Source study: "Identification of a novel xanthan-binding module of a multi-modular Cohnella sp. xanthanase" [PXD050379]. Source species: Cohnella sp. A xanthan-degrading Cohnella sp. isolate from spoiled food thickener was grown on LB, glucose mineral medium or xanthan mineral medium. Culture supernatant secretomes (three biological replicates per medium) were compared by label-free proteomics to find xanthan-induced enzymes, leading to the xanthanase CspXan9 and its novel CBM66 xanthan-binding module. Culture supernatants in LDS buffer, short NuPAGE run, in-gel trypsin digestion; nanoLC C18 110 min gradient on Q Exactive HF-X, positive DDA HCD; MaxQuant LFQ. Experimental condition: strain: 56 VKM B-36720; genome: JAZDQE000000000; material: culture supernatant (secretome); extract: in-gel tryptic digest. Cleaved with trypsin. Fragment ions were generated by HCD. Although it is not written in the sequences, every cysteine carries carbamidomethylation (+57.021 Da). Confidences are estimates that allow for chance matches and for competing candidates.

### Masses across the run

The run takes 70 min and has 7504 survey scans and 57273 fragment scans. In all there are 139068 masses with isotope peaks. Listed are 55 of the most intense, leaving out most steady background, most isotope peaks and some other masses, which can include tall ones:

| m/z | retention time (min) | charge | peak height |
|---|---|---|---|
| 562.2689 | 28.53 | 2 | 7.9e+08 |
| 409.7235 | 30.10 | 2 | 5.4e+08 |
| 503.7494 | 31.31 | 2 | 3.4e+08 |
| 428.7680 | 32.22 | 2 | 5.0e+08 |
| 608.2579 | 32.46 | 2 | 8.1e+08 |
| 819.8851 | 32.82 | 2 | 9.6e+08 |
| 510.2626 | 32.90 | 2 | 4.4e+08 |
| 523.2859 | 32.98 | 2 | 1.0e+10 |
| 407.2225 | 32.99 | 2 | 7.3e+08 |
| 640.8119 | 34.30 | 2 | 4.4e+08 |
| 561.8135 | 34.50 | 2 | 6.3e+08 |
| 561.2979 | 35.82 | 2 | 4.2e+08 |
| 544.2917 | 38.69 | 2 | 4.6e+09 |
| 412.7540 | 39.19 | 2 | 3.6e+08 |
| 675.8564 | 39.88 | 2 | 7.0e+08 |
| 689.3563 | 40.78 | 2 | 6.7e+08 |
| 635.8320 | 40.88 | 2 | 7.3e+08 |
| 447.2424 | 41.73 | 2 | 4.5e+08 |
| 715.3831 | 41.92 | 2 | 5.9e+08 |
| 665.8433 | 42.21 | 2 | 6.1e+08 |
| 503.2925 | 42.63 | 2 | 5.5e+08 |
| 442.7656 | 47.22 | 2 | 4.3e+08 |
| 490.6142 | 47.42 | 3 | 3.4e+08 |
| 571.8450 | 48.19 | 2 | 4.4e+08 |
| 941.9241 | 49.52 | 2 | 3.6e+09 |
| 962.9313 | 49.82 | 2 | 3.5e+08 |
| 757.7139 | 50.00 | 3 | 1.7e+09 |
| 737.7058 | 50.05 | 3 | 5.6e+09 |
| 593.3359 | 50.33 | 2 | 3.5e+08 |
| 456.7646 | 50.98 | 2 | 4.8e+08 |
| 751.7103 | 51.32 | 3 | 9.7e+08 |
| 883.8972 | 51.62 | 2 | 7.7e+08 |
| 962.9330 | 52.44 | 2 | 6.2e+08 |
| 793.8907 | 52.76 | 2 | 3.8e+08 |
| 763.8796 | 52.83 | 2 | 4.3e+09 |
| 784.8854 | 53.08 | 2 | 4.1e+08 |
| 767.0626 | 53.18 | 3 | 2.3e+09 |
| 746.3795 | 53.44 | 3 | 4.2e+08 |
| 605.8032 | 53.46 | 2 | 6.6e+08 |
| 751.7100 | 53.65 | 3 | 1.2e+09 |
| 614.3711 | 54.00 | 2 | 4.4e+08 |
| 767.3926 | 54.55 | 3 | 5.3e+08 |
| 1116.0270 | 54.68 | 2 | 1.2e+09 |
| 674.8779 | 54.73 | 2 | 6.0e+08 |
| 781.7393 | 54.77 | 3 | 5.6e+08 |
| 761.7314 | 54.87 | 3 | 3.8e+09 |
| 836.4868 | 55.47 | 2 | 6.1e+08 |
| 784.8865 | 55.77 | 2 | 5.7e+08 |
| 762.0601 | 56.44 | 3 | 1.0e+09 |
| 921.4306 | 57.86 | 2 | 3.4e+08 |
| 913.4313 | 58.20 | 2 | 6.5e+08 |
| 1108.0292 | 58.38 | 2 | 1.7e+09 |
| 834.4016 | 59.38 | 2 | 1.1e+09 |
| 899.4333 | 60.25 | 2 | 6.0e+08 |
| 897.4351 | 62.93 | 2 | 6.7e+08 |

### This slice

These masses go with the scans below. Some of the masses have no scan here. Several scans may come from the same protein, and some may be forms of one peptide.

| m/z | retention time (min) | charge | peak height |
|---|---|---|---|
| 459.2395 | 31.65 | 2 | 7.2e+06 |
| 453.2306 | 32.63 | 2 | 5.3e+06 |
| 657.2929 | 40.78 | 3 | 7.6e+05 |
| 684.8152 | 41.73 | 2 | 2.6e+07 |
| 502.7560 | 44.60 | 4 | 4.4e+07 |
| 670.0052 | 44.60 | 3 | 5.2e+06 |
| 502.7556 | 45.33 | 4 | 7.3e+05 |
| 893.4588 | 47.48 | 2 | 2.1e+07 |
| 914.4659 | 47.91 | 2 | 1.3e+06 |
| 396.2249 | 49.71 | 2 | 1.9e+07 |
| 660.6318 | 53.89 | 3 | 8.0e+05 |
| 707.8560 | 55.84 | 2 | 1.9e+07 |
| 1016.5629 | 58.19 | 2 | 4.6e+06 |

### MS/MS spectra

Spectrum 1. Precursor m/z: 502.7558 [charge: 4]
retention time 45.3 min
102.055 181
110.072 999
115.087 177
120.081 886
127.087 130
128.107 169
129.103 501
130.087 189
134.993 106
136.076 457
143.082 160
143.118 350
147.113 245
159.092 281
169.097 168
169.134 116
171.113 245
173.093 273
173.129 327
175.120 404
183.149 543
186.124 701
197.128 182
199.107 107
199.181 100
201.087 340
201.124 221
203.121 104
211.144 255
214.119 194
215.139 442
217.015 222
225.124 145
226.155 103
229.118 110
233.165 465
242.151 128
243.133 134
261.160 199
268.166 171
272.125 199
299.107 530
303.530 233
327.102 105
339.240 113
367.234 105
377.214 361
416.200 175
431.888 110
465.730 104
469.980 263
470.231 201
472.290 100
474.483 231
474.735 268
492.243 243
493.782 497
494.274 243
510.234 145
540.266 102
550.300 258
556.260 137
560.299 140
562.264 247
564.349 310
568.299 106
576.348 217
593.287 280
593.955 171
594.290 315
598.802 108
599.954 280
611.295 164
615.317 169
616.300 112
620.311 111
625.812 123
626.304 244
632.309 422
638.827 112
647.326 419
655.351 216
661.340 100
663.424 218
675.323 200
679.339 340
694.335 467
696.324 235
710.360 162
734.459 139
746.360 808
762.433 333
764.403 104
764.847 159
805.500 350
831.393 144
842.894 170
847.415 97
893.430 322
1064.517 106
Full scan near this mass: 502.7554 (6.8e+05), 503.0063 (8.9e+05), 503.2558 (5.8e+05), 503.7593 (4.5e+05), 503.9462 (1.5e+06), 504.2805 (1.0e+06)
Candidate: LPLGVHSYYFHTTDTTR
Match confidence: very strong
Source protein: Glycoside hydrolase family 9 protein (KB449_19600, A0ABT6TK39, Cohnella hashimotonis)
Annotated peaks: 110.072 is imm(H); 120.081 is imm(F); 136.076 is imm(Y); 175.120 is y1+; 183.149 is a2+; 211.144 is b2+; 268.166 is internal-PLG; 367.234 is internal-PLGV; 377.214 is y3+; 416.200 is y7++; 474.483 is y16++++; 474.735 is y16++++ isotope; 492.243 is y4+; 510.234 is y12+++; 562.264 is y14+++; 593.287 is y5+; 599.954 is y15+++; 632.309 is y16+++; 694.335 is y6+; 696.324 is y11++; 764.847 is y12++; 831.393 is y7+; 842.894 is y14++

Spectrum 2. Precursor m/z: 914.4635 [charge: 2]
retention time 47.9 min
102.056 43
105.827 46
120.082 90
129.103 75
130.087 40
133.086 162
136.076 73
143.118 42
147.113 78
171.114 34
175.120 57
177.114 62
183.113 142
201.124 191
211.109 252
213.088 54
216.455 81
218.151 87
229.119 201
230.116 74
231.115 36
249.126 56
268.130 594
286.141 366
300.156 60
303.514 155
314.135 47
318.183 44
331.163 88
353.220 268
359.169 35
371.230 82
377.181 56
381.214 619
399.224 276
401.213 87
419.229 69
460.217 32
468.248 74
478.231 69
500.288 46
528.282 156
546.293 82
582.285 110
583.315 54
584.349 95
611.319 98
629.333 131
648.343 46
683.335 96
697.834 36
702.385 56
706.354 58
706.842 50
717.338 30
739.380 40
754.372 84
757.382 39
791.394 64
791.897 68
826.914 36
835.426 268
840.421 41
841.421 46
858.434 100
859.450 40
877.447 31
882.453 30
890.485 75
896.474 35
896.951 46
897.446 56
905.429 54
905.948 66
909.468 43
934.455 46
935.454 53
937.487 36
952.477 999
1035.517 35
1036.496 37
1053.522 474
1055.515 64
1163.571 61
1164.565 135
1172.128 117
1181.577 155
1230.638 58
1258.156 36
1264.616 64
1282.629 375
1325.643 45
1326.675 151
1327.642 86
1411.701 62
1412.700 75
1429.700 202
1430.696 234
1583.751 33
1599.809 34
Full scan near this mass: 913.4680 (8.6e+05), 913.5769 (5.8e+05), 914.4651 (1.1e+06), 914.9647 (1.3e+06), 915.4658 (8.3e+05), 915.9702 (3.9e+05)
Candidate: (ac)-SVGLFTQTPTATNSYAK
Match confidence: moderate
Source protein: Glycoside hydrolase family 9 protein (KB449_19600, A0ABT6TK39, Cohnella hashimotonis), if the peptide is right
Annotated peaks: 102.056 is a1+; 120.082 is imm(F); 129.103 is y1-H2O+; 130.087 is y1-NH3+; 136.076 is imm(Y); 143.118 is internal-GL-CO; 147.113 is y1+; 171.114 is internal-GL; 201.124 is a2+; 211.109 is b2-H2O+; 218.151 is y2+; 229.119 is b2+; 230.116 is internal-TQ; 231.115 is internal-FT-H2O; 249.126 is internal-FT; 268.130 is b3-H2O+; 286.141 is b3+; 300.156 is internal-TPT; 318.183 is internal-GLF; 331.163 is internal-TQT; 359.169 is internal-FTQ-H2O; 371.230 is a4+; 377.181 is internal-FTQ; 381.214 is y3+; 399.224 is b4+; 419.229 is internal-GLFT; 468.248 is y4+; 478.231 is internal-FTQT; 528.282 is b5-H2O+; 546.293 is b5+; 582.285 is y5+; 629.333 is b6-H2O+; 683.335 is y6+; 706.354 is y13-H2O++; 706.842 is y13-NH3++; 754.372 is y7+; 791.394 is y15-H2O++; 791.897 is y15-NH3++; 841.421 is y16-NH3++; 858.434 is b8-H2O+; 905.948 is prec-NH3++; 935.454 is y9-NH3+; 952.477 is y9+; 1035.517 is y10-H2O+; 1036.496 is y10-NH3+; 1053.522 is y10+; 1163.571 is y11-H2O+; 1164.565 is y11-NH3+; 1181.577 is y11+; 1264.616 is y12-H2O+; 1282.629 is y12+; 1411.701 is y13-H2O+; 1412.700 is y13-H2O+ isotope; 1429.700 is y13+; 1430.696 is y13+ isotope; 1599.809 is y15+

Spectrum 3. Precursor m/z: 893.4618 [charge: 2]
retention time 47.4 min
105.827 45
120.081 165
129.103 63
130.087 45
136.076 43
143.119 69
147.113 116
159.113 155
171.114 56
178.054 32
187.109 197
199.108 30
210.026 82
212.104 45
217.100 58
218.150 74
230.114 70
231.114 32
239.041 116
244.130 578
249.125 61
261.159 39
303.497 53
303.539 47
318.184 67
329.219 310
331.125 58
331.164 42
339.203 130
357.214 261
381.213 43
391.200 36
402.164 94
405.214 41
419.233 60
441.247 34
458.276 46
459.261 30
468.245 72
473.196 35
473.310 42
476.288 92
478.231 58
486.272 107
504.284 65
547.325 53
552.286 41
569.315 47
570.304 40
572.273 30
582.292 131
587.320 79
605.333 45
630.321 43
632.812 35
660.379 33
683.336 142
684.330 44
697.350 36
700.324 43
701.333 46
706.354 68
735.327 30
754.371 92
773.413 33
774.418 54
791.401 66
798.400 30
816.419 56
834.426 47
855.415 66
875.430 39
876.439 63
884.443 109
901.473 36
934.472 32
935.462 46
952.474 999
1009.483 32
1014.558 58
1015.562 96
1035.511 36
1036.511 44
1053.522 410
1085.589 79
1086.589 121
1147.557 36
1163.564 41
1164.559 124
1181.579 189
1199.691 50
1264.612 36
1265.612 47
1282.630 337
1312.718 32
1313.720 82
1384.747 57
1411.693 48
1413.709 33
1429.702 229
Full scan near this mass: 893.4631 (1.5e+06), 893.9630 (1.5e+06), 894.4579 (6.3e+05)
Candidate: SVGLFTQTPTATNSYAK
Match confidence: very strong
Source protein: Glycoside hydrolase family 9 protein (KB449_19600, A0ABT6TK39, Cohnella hashimotonis)
Annotated peaks: 120.081 is imm(F); 129.103 is y1-H2O+; 130.087 is y1-NH3+; 136.076 is imm(Y); 143.119 is internal-GL-CO; 147.113 is y1+; 159.113 is a2+; 171.114 is internal-GL; 187.109 is b2+; 199.108 is internal-TP; 212.104 is internal-TQ-H2O; 218.150 is y2+; 230.114 is internal-TQ; 231.114 is internal-FT-H2O; 244.130 is b3+; 249.125 is internal-FT; 261.159 is internal-LF; 318.184 is internal-GLF; 329.219 is a4+; 331.164 is internal-TQT; 339.203 is b4-H2O+; 357.214 is b4+; 381.213 is y3+; 419.233 is internal-GLFT; 468.245 is y4+; 476.288 is a5+; 478.231 is internal-FTQT; 486.272 is b5-H2O+; 504.284 is b5+; 582.292 is y5+; 587.320 is b6-H2O+; 605.333 is b6+; 632.812 is y12-H2O++; 683.336 is y6+; 706.354 is y13-H2O++; 754.371 is y7+; 791.401 is y15-H2O++; 816.419 is b8-H2O+; 834.426 is b8+; 855.415 is y8+; 884.443 is prec-H2O++; 934.472 is y9-H2O+; 935.462 is y9-NH3+; 952.474 is y9+; 1035.511 is y10-H2O+; 1036.511 is y10-NH3+; 1053.522 is y10+; 1163.564 is y11-H2O+; 1164.559 is y11-NH3+; 1181.579 is y11+; 1264.612 is y12-H2O+; 1265.612 is y12-NH3+; 1282.630 is y12+; 1411.693 is y13-H2O+; 1429.702 is y13+

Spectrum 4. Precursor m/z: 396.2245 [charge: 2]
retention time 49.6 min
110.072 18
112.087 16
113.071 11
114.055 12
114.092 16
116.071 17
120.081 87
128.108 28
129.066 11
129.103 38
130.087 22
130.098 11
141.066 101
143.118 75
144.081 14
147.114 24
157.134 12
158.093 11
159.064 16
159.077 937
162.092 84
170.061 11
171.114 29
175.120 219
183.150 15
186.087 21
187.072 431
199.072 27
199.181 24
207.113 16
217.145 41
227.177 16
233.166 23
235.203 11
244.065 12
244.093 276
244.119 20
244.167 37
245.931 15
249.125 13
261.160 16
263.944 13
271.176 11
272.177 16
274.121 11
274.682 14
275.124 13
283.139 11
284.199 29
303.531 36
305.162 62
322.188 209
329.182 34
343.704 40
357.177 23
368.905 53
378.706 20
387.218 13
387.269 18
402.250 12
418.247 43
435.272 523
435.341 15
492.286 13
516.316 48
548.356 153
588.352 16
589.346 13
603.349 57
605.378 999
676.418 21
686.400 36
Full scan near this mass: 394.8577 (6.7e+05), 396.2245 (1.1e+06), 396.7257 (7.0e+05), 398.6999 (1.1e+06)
Candidate: DAGLLFR
Match confidence: very strong
Source protein: Glycoside hydrolase family 9 protein (KB449_19600, A0ABT6TK39, Cohnella hashimotonis)
Annotated peaks: 112.087 is imm(R-NH3); 120.081 is imm(F); 129.066 is internal-AG; 143.118 is internal-GL-CO; 158.093 is y1-NH3+; 159.077 is a2+; 171.114 is internal-GL; 175.120 is y1+; 187.072 is b2+; 199.181 is internal-LL-CO; 227.177 is internal-LL; 233.166 is internal-LF-CO; 244.093 is b3+; 261.160 is internal-LF; 274.682 is y4++; 284.199 is internal-GLL; 305.162 is y2-NH3+; 322.188 is y2+; 329.182 is a4+; 357.177 is b4+; 387.218 is prec-H2O++; 418.247 is y3-NH3+; 435.272 is y3+; 548.356 is y4+; 588.352 is y5-NH3+; 605.378 is y5+; 676.418 is y6+

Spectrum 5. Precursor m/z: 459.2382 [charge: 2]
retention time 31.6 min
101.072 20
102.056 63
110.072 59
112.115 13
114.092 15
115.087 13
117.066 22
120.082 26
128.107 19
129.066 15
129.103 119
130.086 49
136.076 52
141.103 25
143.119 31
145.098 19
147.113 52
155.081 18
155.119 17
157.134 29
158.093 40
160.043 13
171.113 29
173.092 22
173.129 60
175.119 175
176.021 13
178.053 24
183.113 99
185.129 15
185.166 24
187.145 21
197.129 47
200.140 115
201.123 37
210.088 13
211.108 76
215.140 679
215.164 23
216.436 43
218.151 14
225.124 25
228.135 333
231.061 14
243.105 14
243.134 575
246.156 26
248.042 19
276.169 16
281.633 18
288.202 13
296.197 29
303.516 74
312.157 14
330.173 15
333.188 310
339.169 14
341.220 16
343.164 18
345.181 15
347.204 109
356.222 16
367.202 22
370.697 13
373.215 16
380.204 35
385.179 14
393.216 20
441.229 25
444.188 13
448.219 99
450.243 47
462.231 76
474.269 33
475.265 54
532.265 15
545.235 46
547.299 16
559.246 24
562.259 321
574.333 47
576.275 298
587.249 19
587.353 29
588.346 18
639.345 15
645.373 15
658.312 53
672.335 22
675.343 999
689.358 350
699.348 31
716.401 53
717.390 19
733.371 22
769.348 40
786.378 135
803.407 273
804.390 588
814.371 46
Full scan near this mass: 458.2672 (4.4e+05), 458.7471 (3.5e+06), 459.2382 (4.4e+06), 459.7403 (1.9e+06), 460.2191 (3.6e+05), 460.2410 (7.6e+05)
Candidate: IELNDGTR
Match confidence: very strong
Source protein: Glycoside hydrolase family 9 protein (KB449_19600, A0ABT6TK39, Cohnella hashimotonis)
Annotated peaks: 102.056 is imm(E); 158.093 is y1-NH3+; 175.119 is y1+; 215.140 is a2+; 225.124 is b2-H2O+; 243.134 is b2+; 276.169 is y2+; 281.633 is y5++; 333.188 is y3+; 343.164 is internal-LND; 356.222 is b3+; 448.219 is y4+; 545.235 is y5-NH3+; 562.259 is y5+; 658.312 is y6-NH3+; 675.343 is y6+; 786.378 is y7-H2O+; 804.390 is y7+
Looks chimeric with: ININDTAR, charge 2, m/z 458.75; its peaks: 228.135 is b2+; 246.156 is y2+; 341.220 is b3+; 347.204 is y3+; 462.231 is y4+; 576.275 is y5+; 689.358 is y6+; 803.407 is y7+

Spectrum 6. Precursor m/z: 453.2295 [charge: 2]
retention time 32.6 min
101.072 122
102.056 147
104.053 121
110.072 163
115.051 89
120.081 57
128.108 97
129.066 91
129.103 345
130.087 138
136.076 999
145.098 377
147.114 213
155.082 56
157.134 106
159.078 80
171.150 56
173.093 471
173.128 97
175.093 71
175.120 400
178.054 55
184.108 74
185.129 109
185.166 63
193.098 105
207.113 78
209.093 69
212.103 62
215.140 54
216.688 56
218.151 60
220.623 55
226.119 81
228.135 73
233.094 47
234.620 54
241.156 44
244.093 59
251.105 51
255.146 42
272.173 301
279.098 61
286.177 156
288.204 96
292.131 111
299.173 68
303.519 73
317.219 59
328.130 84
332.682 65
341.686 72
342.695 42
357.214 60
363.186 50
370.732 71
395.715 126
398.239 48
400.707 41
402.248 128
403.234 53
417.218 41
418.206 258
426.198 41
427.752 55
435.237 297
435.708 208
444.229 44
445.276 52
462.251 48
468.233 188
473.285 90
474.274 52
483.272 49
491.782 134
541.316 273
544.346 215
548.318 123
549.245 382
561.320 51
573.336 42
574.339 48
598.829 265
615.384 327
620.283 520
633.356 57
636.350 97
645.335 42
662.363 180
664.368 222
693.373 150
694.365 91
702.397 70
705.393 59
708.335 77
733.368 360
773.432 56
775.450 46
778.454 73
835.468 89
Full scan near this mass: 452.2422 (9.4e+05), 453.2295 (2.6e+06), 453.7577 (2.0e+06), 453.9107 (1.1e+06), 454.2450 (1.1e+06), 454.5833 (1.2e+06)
Candidate: N(deam)PGYANLR
Match confidence: weak
Source protein: Glycoside hydrolase family 9 protein (KB449_19600, A0ABT6TK39, Cohnella hashimotonis), if the peptide is right
Annotated peaks: 136.076 is imm(Y); 175.120 is y1+; 288.204 is y2+; 395.715 is y7++; 402.248 is y3+; 473.285 is y4+; 636.350 is y5+; 693.373 is y6+

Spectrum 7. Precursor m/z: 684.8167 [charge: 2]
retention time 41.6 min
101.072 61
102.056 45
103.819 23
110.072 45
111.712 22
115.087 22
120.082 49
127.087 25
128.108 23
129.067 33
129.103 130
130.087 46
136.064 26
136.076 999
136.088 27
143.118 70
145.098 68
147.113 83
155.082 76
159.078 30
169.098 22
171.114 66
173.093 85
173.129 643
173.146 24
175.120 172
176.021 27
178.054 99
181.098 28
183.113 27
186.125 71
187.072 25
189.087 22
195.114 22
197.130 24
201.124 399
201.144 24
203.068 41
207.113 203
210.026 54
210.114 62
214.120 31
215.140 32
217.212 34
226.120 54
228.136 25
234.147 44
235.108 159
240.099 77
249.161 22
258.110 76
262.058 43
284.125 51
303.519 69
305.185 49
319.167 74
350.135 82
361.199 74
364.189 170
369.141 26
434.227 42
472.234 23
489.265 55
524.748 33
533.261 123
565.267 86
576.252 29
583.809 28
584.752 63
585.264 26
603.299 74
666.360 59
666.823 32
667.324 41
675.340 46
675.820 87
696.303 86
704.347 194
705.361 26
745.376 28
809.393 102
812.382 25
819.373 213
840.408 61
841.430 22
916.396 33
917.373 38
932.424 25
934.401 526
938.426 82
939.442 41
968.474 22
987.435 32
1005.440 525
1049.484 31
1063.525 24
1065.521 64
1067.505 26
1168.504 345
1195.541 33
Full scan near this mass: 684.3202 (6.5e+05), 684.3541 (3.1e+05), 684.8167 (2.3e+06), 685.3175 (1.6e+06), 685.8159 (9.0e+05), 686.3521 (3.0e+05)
Candidate: SLYADDTNQWR
Match confidence: very strong
Source protein: Glycoside hydrolase family 9 protein (KB449_19600, A0ABT6TK39, Cohnella hashimotonis)
Annotated peaks: 101.072 is imm(Q); 136.076 is imm(Y); 159.078 is internal-AD-CO; 173.129 is a2+; 175.120 is y1+; 183.113 is b2-H2O+; 187.072 is internal-AD; 201.124 is b2+; 207.113 is internal-YA-CO; 235.108 is internal-YA; 350.135 is internal-YAD; 361.199 is y2+; 364.189 is b3+; 472.234 is y3-NH3+; 489.265 is y3+; 584.752 is y9++; 603.299 is y4+; 704.347 is y5+; 819.373 is y6+; 916.396 is y7-H2O+; 917.373 is y7-NH3+; 934.401 is y7+; 987.435 is y8-H2O+; 1005.440 is y8+; 1168.504 is y9+

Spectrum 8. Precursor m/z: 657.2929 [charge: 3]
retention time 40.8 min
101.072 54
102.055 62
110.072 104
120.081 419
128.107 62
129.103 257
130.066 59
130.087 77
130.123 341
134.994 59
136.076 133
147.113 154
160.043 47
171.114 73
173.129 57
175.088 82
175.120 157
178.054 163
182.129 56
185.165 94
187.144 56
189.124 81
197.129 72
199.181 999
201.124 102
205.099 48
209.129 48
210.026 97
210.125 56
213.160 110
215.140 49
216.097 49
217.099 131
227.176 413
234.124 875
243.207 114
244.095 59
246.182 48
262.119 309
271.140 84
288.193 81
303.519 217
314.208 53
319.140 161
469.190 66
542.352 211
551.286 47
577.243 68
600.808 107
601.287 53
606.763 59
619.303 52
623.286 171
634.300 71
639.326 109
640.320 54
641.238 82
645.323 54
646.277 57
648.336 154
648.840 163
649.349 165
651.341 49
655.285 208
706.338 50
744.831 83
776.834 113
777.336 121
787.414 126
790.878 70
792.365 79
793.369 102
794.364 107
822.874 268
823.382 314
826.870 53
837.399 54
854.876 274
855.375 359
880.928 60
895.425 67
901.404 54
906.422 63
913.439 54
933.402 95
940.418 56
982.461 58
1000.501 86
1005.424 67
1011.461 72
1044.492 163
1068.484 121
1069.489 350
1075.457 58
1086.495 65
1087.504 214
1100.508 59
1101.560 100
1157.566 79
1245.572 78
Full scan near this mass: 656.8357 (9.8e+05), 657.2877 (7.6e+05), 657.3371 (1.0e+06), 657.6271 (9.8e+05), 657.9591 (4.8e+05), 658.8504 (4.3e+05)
Candidate: NFGVNEPHASYLGDM(ox)M(ox)R
Match confidence: very strong
Source protein: Glycoside hydrolase family 9 protein (KB449_19600, A0ABT6TK39, Cohnella hashimotonis)
Annotated peaks: 102.055 is imm(E); 110.072 is imm(H); 120.081 is imm(F); 136.076 is imm(Y); 175.120 is y1+; 234.124 is a2+; 262.119 is b2+; 271.140 is internal-GVN; 319.140 is b3+; 469.190 is y3+; 577.243 is y5-CH4SO+; 606.763 is y10++; 623.286 is y11-CH4SO++; 641.238 is y5+; 646.277 is y11-H2O++; 655.285 is y11++; 744.831 is y13-CH4SO++; 776.834 is y13++; 777.336 is y13++ isotope; 822.874 is y15-CH4SO++; 823.382 is y15-CH4SO++ isotope; 854.876 is y15++; 855.375 is y15++ isotope; 940.418 is y8-CH4SO+; 1011.461 is y9-CH4SO+; 1075.457 is y9+; 1245.572 is y11-CH4SO+

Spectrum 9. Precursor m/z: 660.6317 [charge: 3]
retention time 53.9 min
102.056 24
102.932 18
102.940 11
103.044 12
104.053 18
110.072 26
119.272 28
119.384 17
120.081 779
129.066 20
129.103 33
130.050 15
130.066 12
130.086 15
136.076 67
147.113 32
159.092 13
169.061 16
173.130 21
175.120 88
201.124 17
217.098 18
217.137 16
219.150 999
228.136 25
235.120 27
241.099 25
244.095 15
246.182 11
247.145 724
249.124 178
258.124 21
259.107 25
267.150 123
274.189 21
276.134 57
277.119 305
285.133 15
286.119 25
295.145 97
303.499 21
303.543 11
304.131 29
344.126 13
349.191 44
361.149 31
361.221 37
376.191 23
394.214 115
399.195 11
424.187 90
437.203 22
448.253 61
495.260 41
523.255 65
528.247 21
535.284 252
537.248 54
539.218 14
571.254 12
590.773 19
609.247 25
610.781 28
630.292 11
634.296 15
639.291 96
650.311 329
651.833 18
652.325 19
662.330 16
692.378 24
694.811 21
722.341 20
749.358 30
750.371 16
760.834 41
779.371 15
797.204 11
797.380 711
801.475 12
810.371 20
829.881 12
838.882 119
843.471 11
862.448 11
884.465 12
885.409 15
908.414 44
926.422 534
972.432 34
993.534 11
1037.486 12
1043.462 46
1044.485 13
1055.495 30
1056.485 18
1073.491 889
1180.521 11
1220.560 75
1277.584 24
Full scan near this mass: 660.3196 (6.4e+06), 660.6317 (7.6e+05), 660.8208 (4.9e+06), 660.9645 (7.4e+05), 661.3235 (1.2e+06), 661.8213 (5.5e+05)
Candidate: (ac)-NFGVNEPHASYLGDMMR
Match confidence: moderate
Source protein: Glycoside hydrolase family 9 protein (KB449_19600, A0ABT6TK39, Cohnella hashimotonis), if the peptide is right
Annotated peaks: 102.056 is imm(E); 104.053 is imm(M); 110.072 is imm(H); 120.081 is imm(F); 129.066 is a1+; 136.076 is imm(Y); 175.120 is y1+; 276.134 is a2+; 286.119 is b2-H2O+; 304.131 is b2+; 344.126 is b3-NH3+; 361.149 is b3+; 437.203 is y3+; 590.773 is y10++; 609.247 is y5+; 630.292 is y11-H2O++; 639.291 is y11++; 694.811 is y12-H2O++; 722.341 is y6+; 760.834 is y13++; 810.371 is y14++; 829.881 is y15-H2O++; 838.882 is y15++; 885.409 is y7+; 972.432 is y8+; 1043.462 is y9+; 1180.521 is y10+; 1277.584 is y11+

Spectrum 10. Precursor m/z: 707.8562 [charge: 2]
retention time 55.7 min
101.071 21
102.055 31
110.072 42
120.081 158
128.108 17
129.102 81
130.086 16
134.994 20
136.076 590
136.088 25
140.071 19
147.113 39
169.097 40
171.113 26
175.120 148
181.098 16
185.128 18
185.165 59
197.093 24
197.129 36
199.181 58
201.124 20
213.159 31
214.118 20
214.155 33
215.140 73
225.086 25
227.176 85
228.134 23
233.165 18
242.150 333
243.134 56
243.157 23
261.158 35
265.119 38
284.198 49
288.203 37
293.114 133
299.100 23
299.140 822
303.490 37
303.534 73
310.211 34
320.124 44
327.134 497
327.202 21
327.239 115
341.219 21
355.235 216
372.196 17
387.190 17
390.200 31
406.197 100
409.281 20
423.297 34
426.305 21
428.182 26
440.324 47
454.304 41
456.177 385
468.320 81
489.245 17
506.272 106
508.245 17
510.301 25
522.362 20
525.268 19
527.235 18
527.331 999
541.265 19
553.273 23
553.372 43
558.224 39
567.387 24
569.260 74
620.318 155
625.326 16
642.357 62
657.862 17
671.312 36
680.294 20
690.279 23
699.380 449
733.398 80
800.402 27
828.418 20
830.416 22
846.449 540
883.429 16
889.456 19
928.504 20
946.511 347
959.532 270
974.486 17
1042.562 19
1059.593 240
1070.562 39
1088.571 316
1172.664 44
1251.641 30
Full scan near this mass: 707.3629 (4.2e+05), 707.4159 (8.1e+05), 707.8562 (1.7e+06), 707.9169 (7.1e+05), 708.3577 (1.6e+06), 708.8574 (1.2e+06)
Candidate: YYELFGDPAALR
Match confidence: very strong
Source protein: Glycoside hydrolase family 9 protein (KB449_19600, A0ABT6TK39, Cohnella hashimotonis)
Annotated peaks: 102.055 is imm(E); 120.081 is imm(F); 136.076 is imm(Y); 169.097 is internal-PA; 175.120 is y1+; 185.128 is internal-AL; 215.140 is internal-EL-CO; 233.165 is internal-LF-CO; 243.134 is internal-EL; 261.158 is internal-LF; 265.119 is internal-YE-CO; 288.203 is y2+; 293.114 is internal-YE; 299.140 is a2+; 320.124 is internal-FGD; 327.134 is b2+; 390.200 is internal-ELF; 406.197 is internal-YEL; 428.182 is a3+; 456.177 is b3+; 510.301 is y5-NH3+; 527.331 is y5+; 541.265 is a4+; 569.260 is b4+; 625.326 is y6-NH3+; 642.357 is y6+; 699.380 is y7+; 846.449 is y8+; 959.532 is y9+; 1070.562 is y10-H2O+; 1088.571 is y10+; 1251.641 is y11+

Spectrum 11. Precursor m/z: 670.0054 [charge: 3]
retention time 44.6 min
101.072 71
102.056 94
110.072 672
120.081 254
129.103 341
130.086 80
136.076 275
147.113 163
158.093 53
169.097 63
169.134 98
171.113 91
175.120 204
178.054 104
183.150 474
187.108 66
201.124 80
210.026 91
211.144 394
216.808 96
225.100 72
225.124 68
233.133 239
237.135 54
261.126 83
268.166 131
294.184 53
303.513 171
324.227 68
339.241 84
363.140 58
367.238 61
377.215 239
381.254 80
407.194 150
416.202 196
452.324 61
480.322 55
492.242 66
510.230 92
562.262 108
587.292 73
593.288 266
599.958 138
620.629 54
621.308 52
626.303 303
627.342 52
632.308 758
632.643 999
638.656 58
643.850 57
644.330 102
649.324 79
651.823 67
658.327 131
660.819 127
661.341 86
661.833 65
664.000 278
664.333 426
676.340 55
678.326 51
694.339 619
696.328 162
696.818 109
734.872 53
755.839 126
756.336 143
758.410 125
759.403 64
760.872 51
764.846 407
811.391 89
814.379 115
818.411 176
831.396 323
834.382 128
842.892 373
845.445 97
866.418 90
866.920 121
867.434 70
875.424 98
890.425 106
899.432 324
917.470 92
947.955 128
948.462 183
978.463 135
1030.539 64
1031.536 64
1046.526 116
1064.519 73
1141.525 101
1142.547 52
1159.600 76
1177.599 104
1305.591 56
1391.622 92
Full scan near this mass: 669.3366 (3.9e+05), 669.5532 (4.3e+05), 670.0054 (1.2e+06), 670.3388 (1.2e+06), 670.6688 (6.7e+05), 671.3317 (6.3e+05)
Same neutral mass as scan 1, in a different charge state. Shared peaks include that scan's y5+, y6+, y7+, y7++, y12++, y14++, y15+++ and y16+++.
Candidate: LPLGVHSYYFHTTDTTR
Match confidence: very strong
Source protein: Glycoside hydrolase family 9 protein (KB449_19600, A0ABT6TK39, Cohnella hashimotonis)
Annotated peaks: 110.072 is imm(H); 120.081 is imm(F); 136.076 is imm(Y); 158.093 is y1-NH3+; 171.113 is internal-LG; 175.120 is y1+; 183.150 is a2+; 211.144 is b2+; 225.100 is internal-HS; 237.135 is internal-VH; 268.166 is internal-PLG; 324.227 is b3+; 377.215 is y3+; 381.254 is b4+; 407.194 is y7-H2O++; 416.202 is y7++; 452.324 is a5+; 480.322 is b5+; 492.242 is y4+; 562.262 is y9-H2O++; 593.288 is y5+; 599.958 is y15+++; 632.308 is y16+++; 632.643 is y16+++ isotope; 664.000 is prec-H2O+++; 664.333 is prec-NH3+++; 694.339 is y6+; 755.839 is y12-H2O++; 756.336 is y12-NH3++; 764.846 is y12++; 814.379 is y13++; 831.396 is y7+; 834.382 is y14-NH3++; 842.892 is y14++; 866.920 is b15++; 890.425 is y15-H2O++; 899.432 is y15++; 947.955 is y16++; 948.462 is y16++ isotope; 978.463 is y8+; 1030.539 is b9+; 1031.536 is b9+ isotope; 1141.525 is y9+; 1159.600 is b10-H2O+; 1177.599 is b10+; 1391.622 is y11+

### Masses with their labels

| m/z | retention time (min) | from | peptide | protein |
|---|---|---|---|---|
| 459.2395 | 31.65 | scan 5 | IELNDGTR | Glycoside hydrolase family 9 protein (A0ABT6TK39) |
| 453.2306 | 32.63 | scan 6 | N(deam)PGYANLR (only a guess) | Glycoside hydrolase family 9 protein (A0ABT6TK39), if the peptide is right |
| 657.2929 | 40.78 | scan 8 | NFGVNEPHASYLGDM(ox)M(ox)R | Glycoside hydrolase family 9 protein (A0ABT6TK39) |
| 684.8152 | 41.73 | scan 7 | SLYADDTNQWR | Glycoside hydrolase family 9 protein (A0ABT6TK39) |
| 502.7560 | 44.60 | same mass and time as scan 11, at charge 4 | LPLGVHSYYFHTTDTTR | Glycoside hydrolase family 9 protein (A0ABT6TK39) |
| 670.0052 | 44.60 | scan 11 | LPLGVHSYYFHTTDTTR | Glycoside hydrolase family 9 protein (A0ABT6TK39) |
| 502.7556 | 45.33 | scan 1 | LPLGVHSYYFHTTDTTR | Glycoside hydrolase family 9 protein (A0ABT6TK39) |
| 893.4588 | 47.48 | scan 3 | SVGLFTQTPTATNSYAK | Glycoside hydrolase family 9 protein (A0ABT6TK39) |
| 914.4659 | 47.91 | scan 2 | (ac)-SVGLFTQTPTATNSYAK (uncertain) | Glycoside hydrolase family 9 protein (A0ABT6TK39), if the peptide is right |
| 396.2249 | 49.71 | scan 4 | DAGLLFR | Glycoside hydrolase family 9 protein (A0ABT6TK39) |
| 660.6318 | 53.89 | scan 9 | (ac)-NFGVNEPHASYLGDMMR (uncertain) | Glycoside hydrolase family 9 protein (A0ABT6TK39), if the peptide is right |
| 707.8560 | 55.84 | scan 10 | YYELFGDPAALR | Glycoside hydrolase family 9 protein (A0ABT6TK39) |
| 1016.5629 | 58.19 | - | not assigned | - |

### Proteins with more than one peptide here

- Scans 1, 3, 4, 5, 7, 8, 10 and 11: 7 peptides of Glycoside hydrolase family 9 protein (KB449_19600, A0ABT6TK39, Cohnella hashimotonis). These scans cover residues 723-751, 828-838, 1013-1029, 1061-1068, 1202-1218 and 1300-1306 of its 1406 residues. Scans 2, 6 and 9 may belong here too.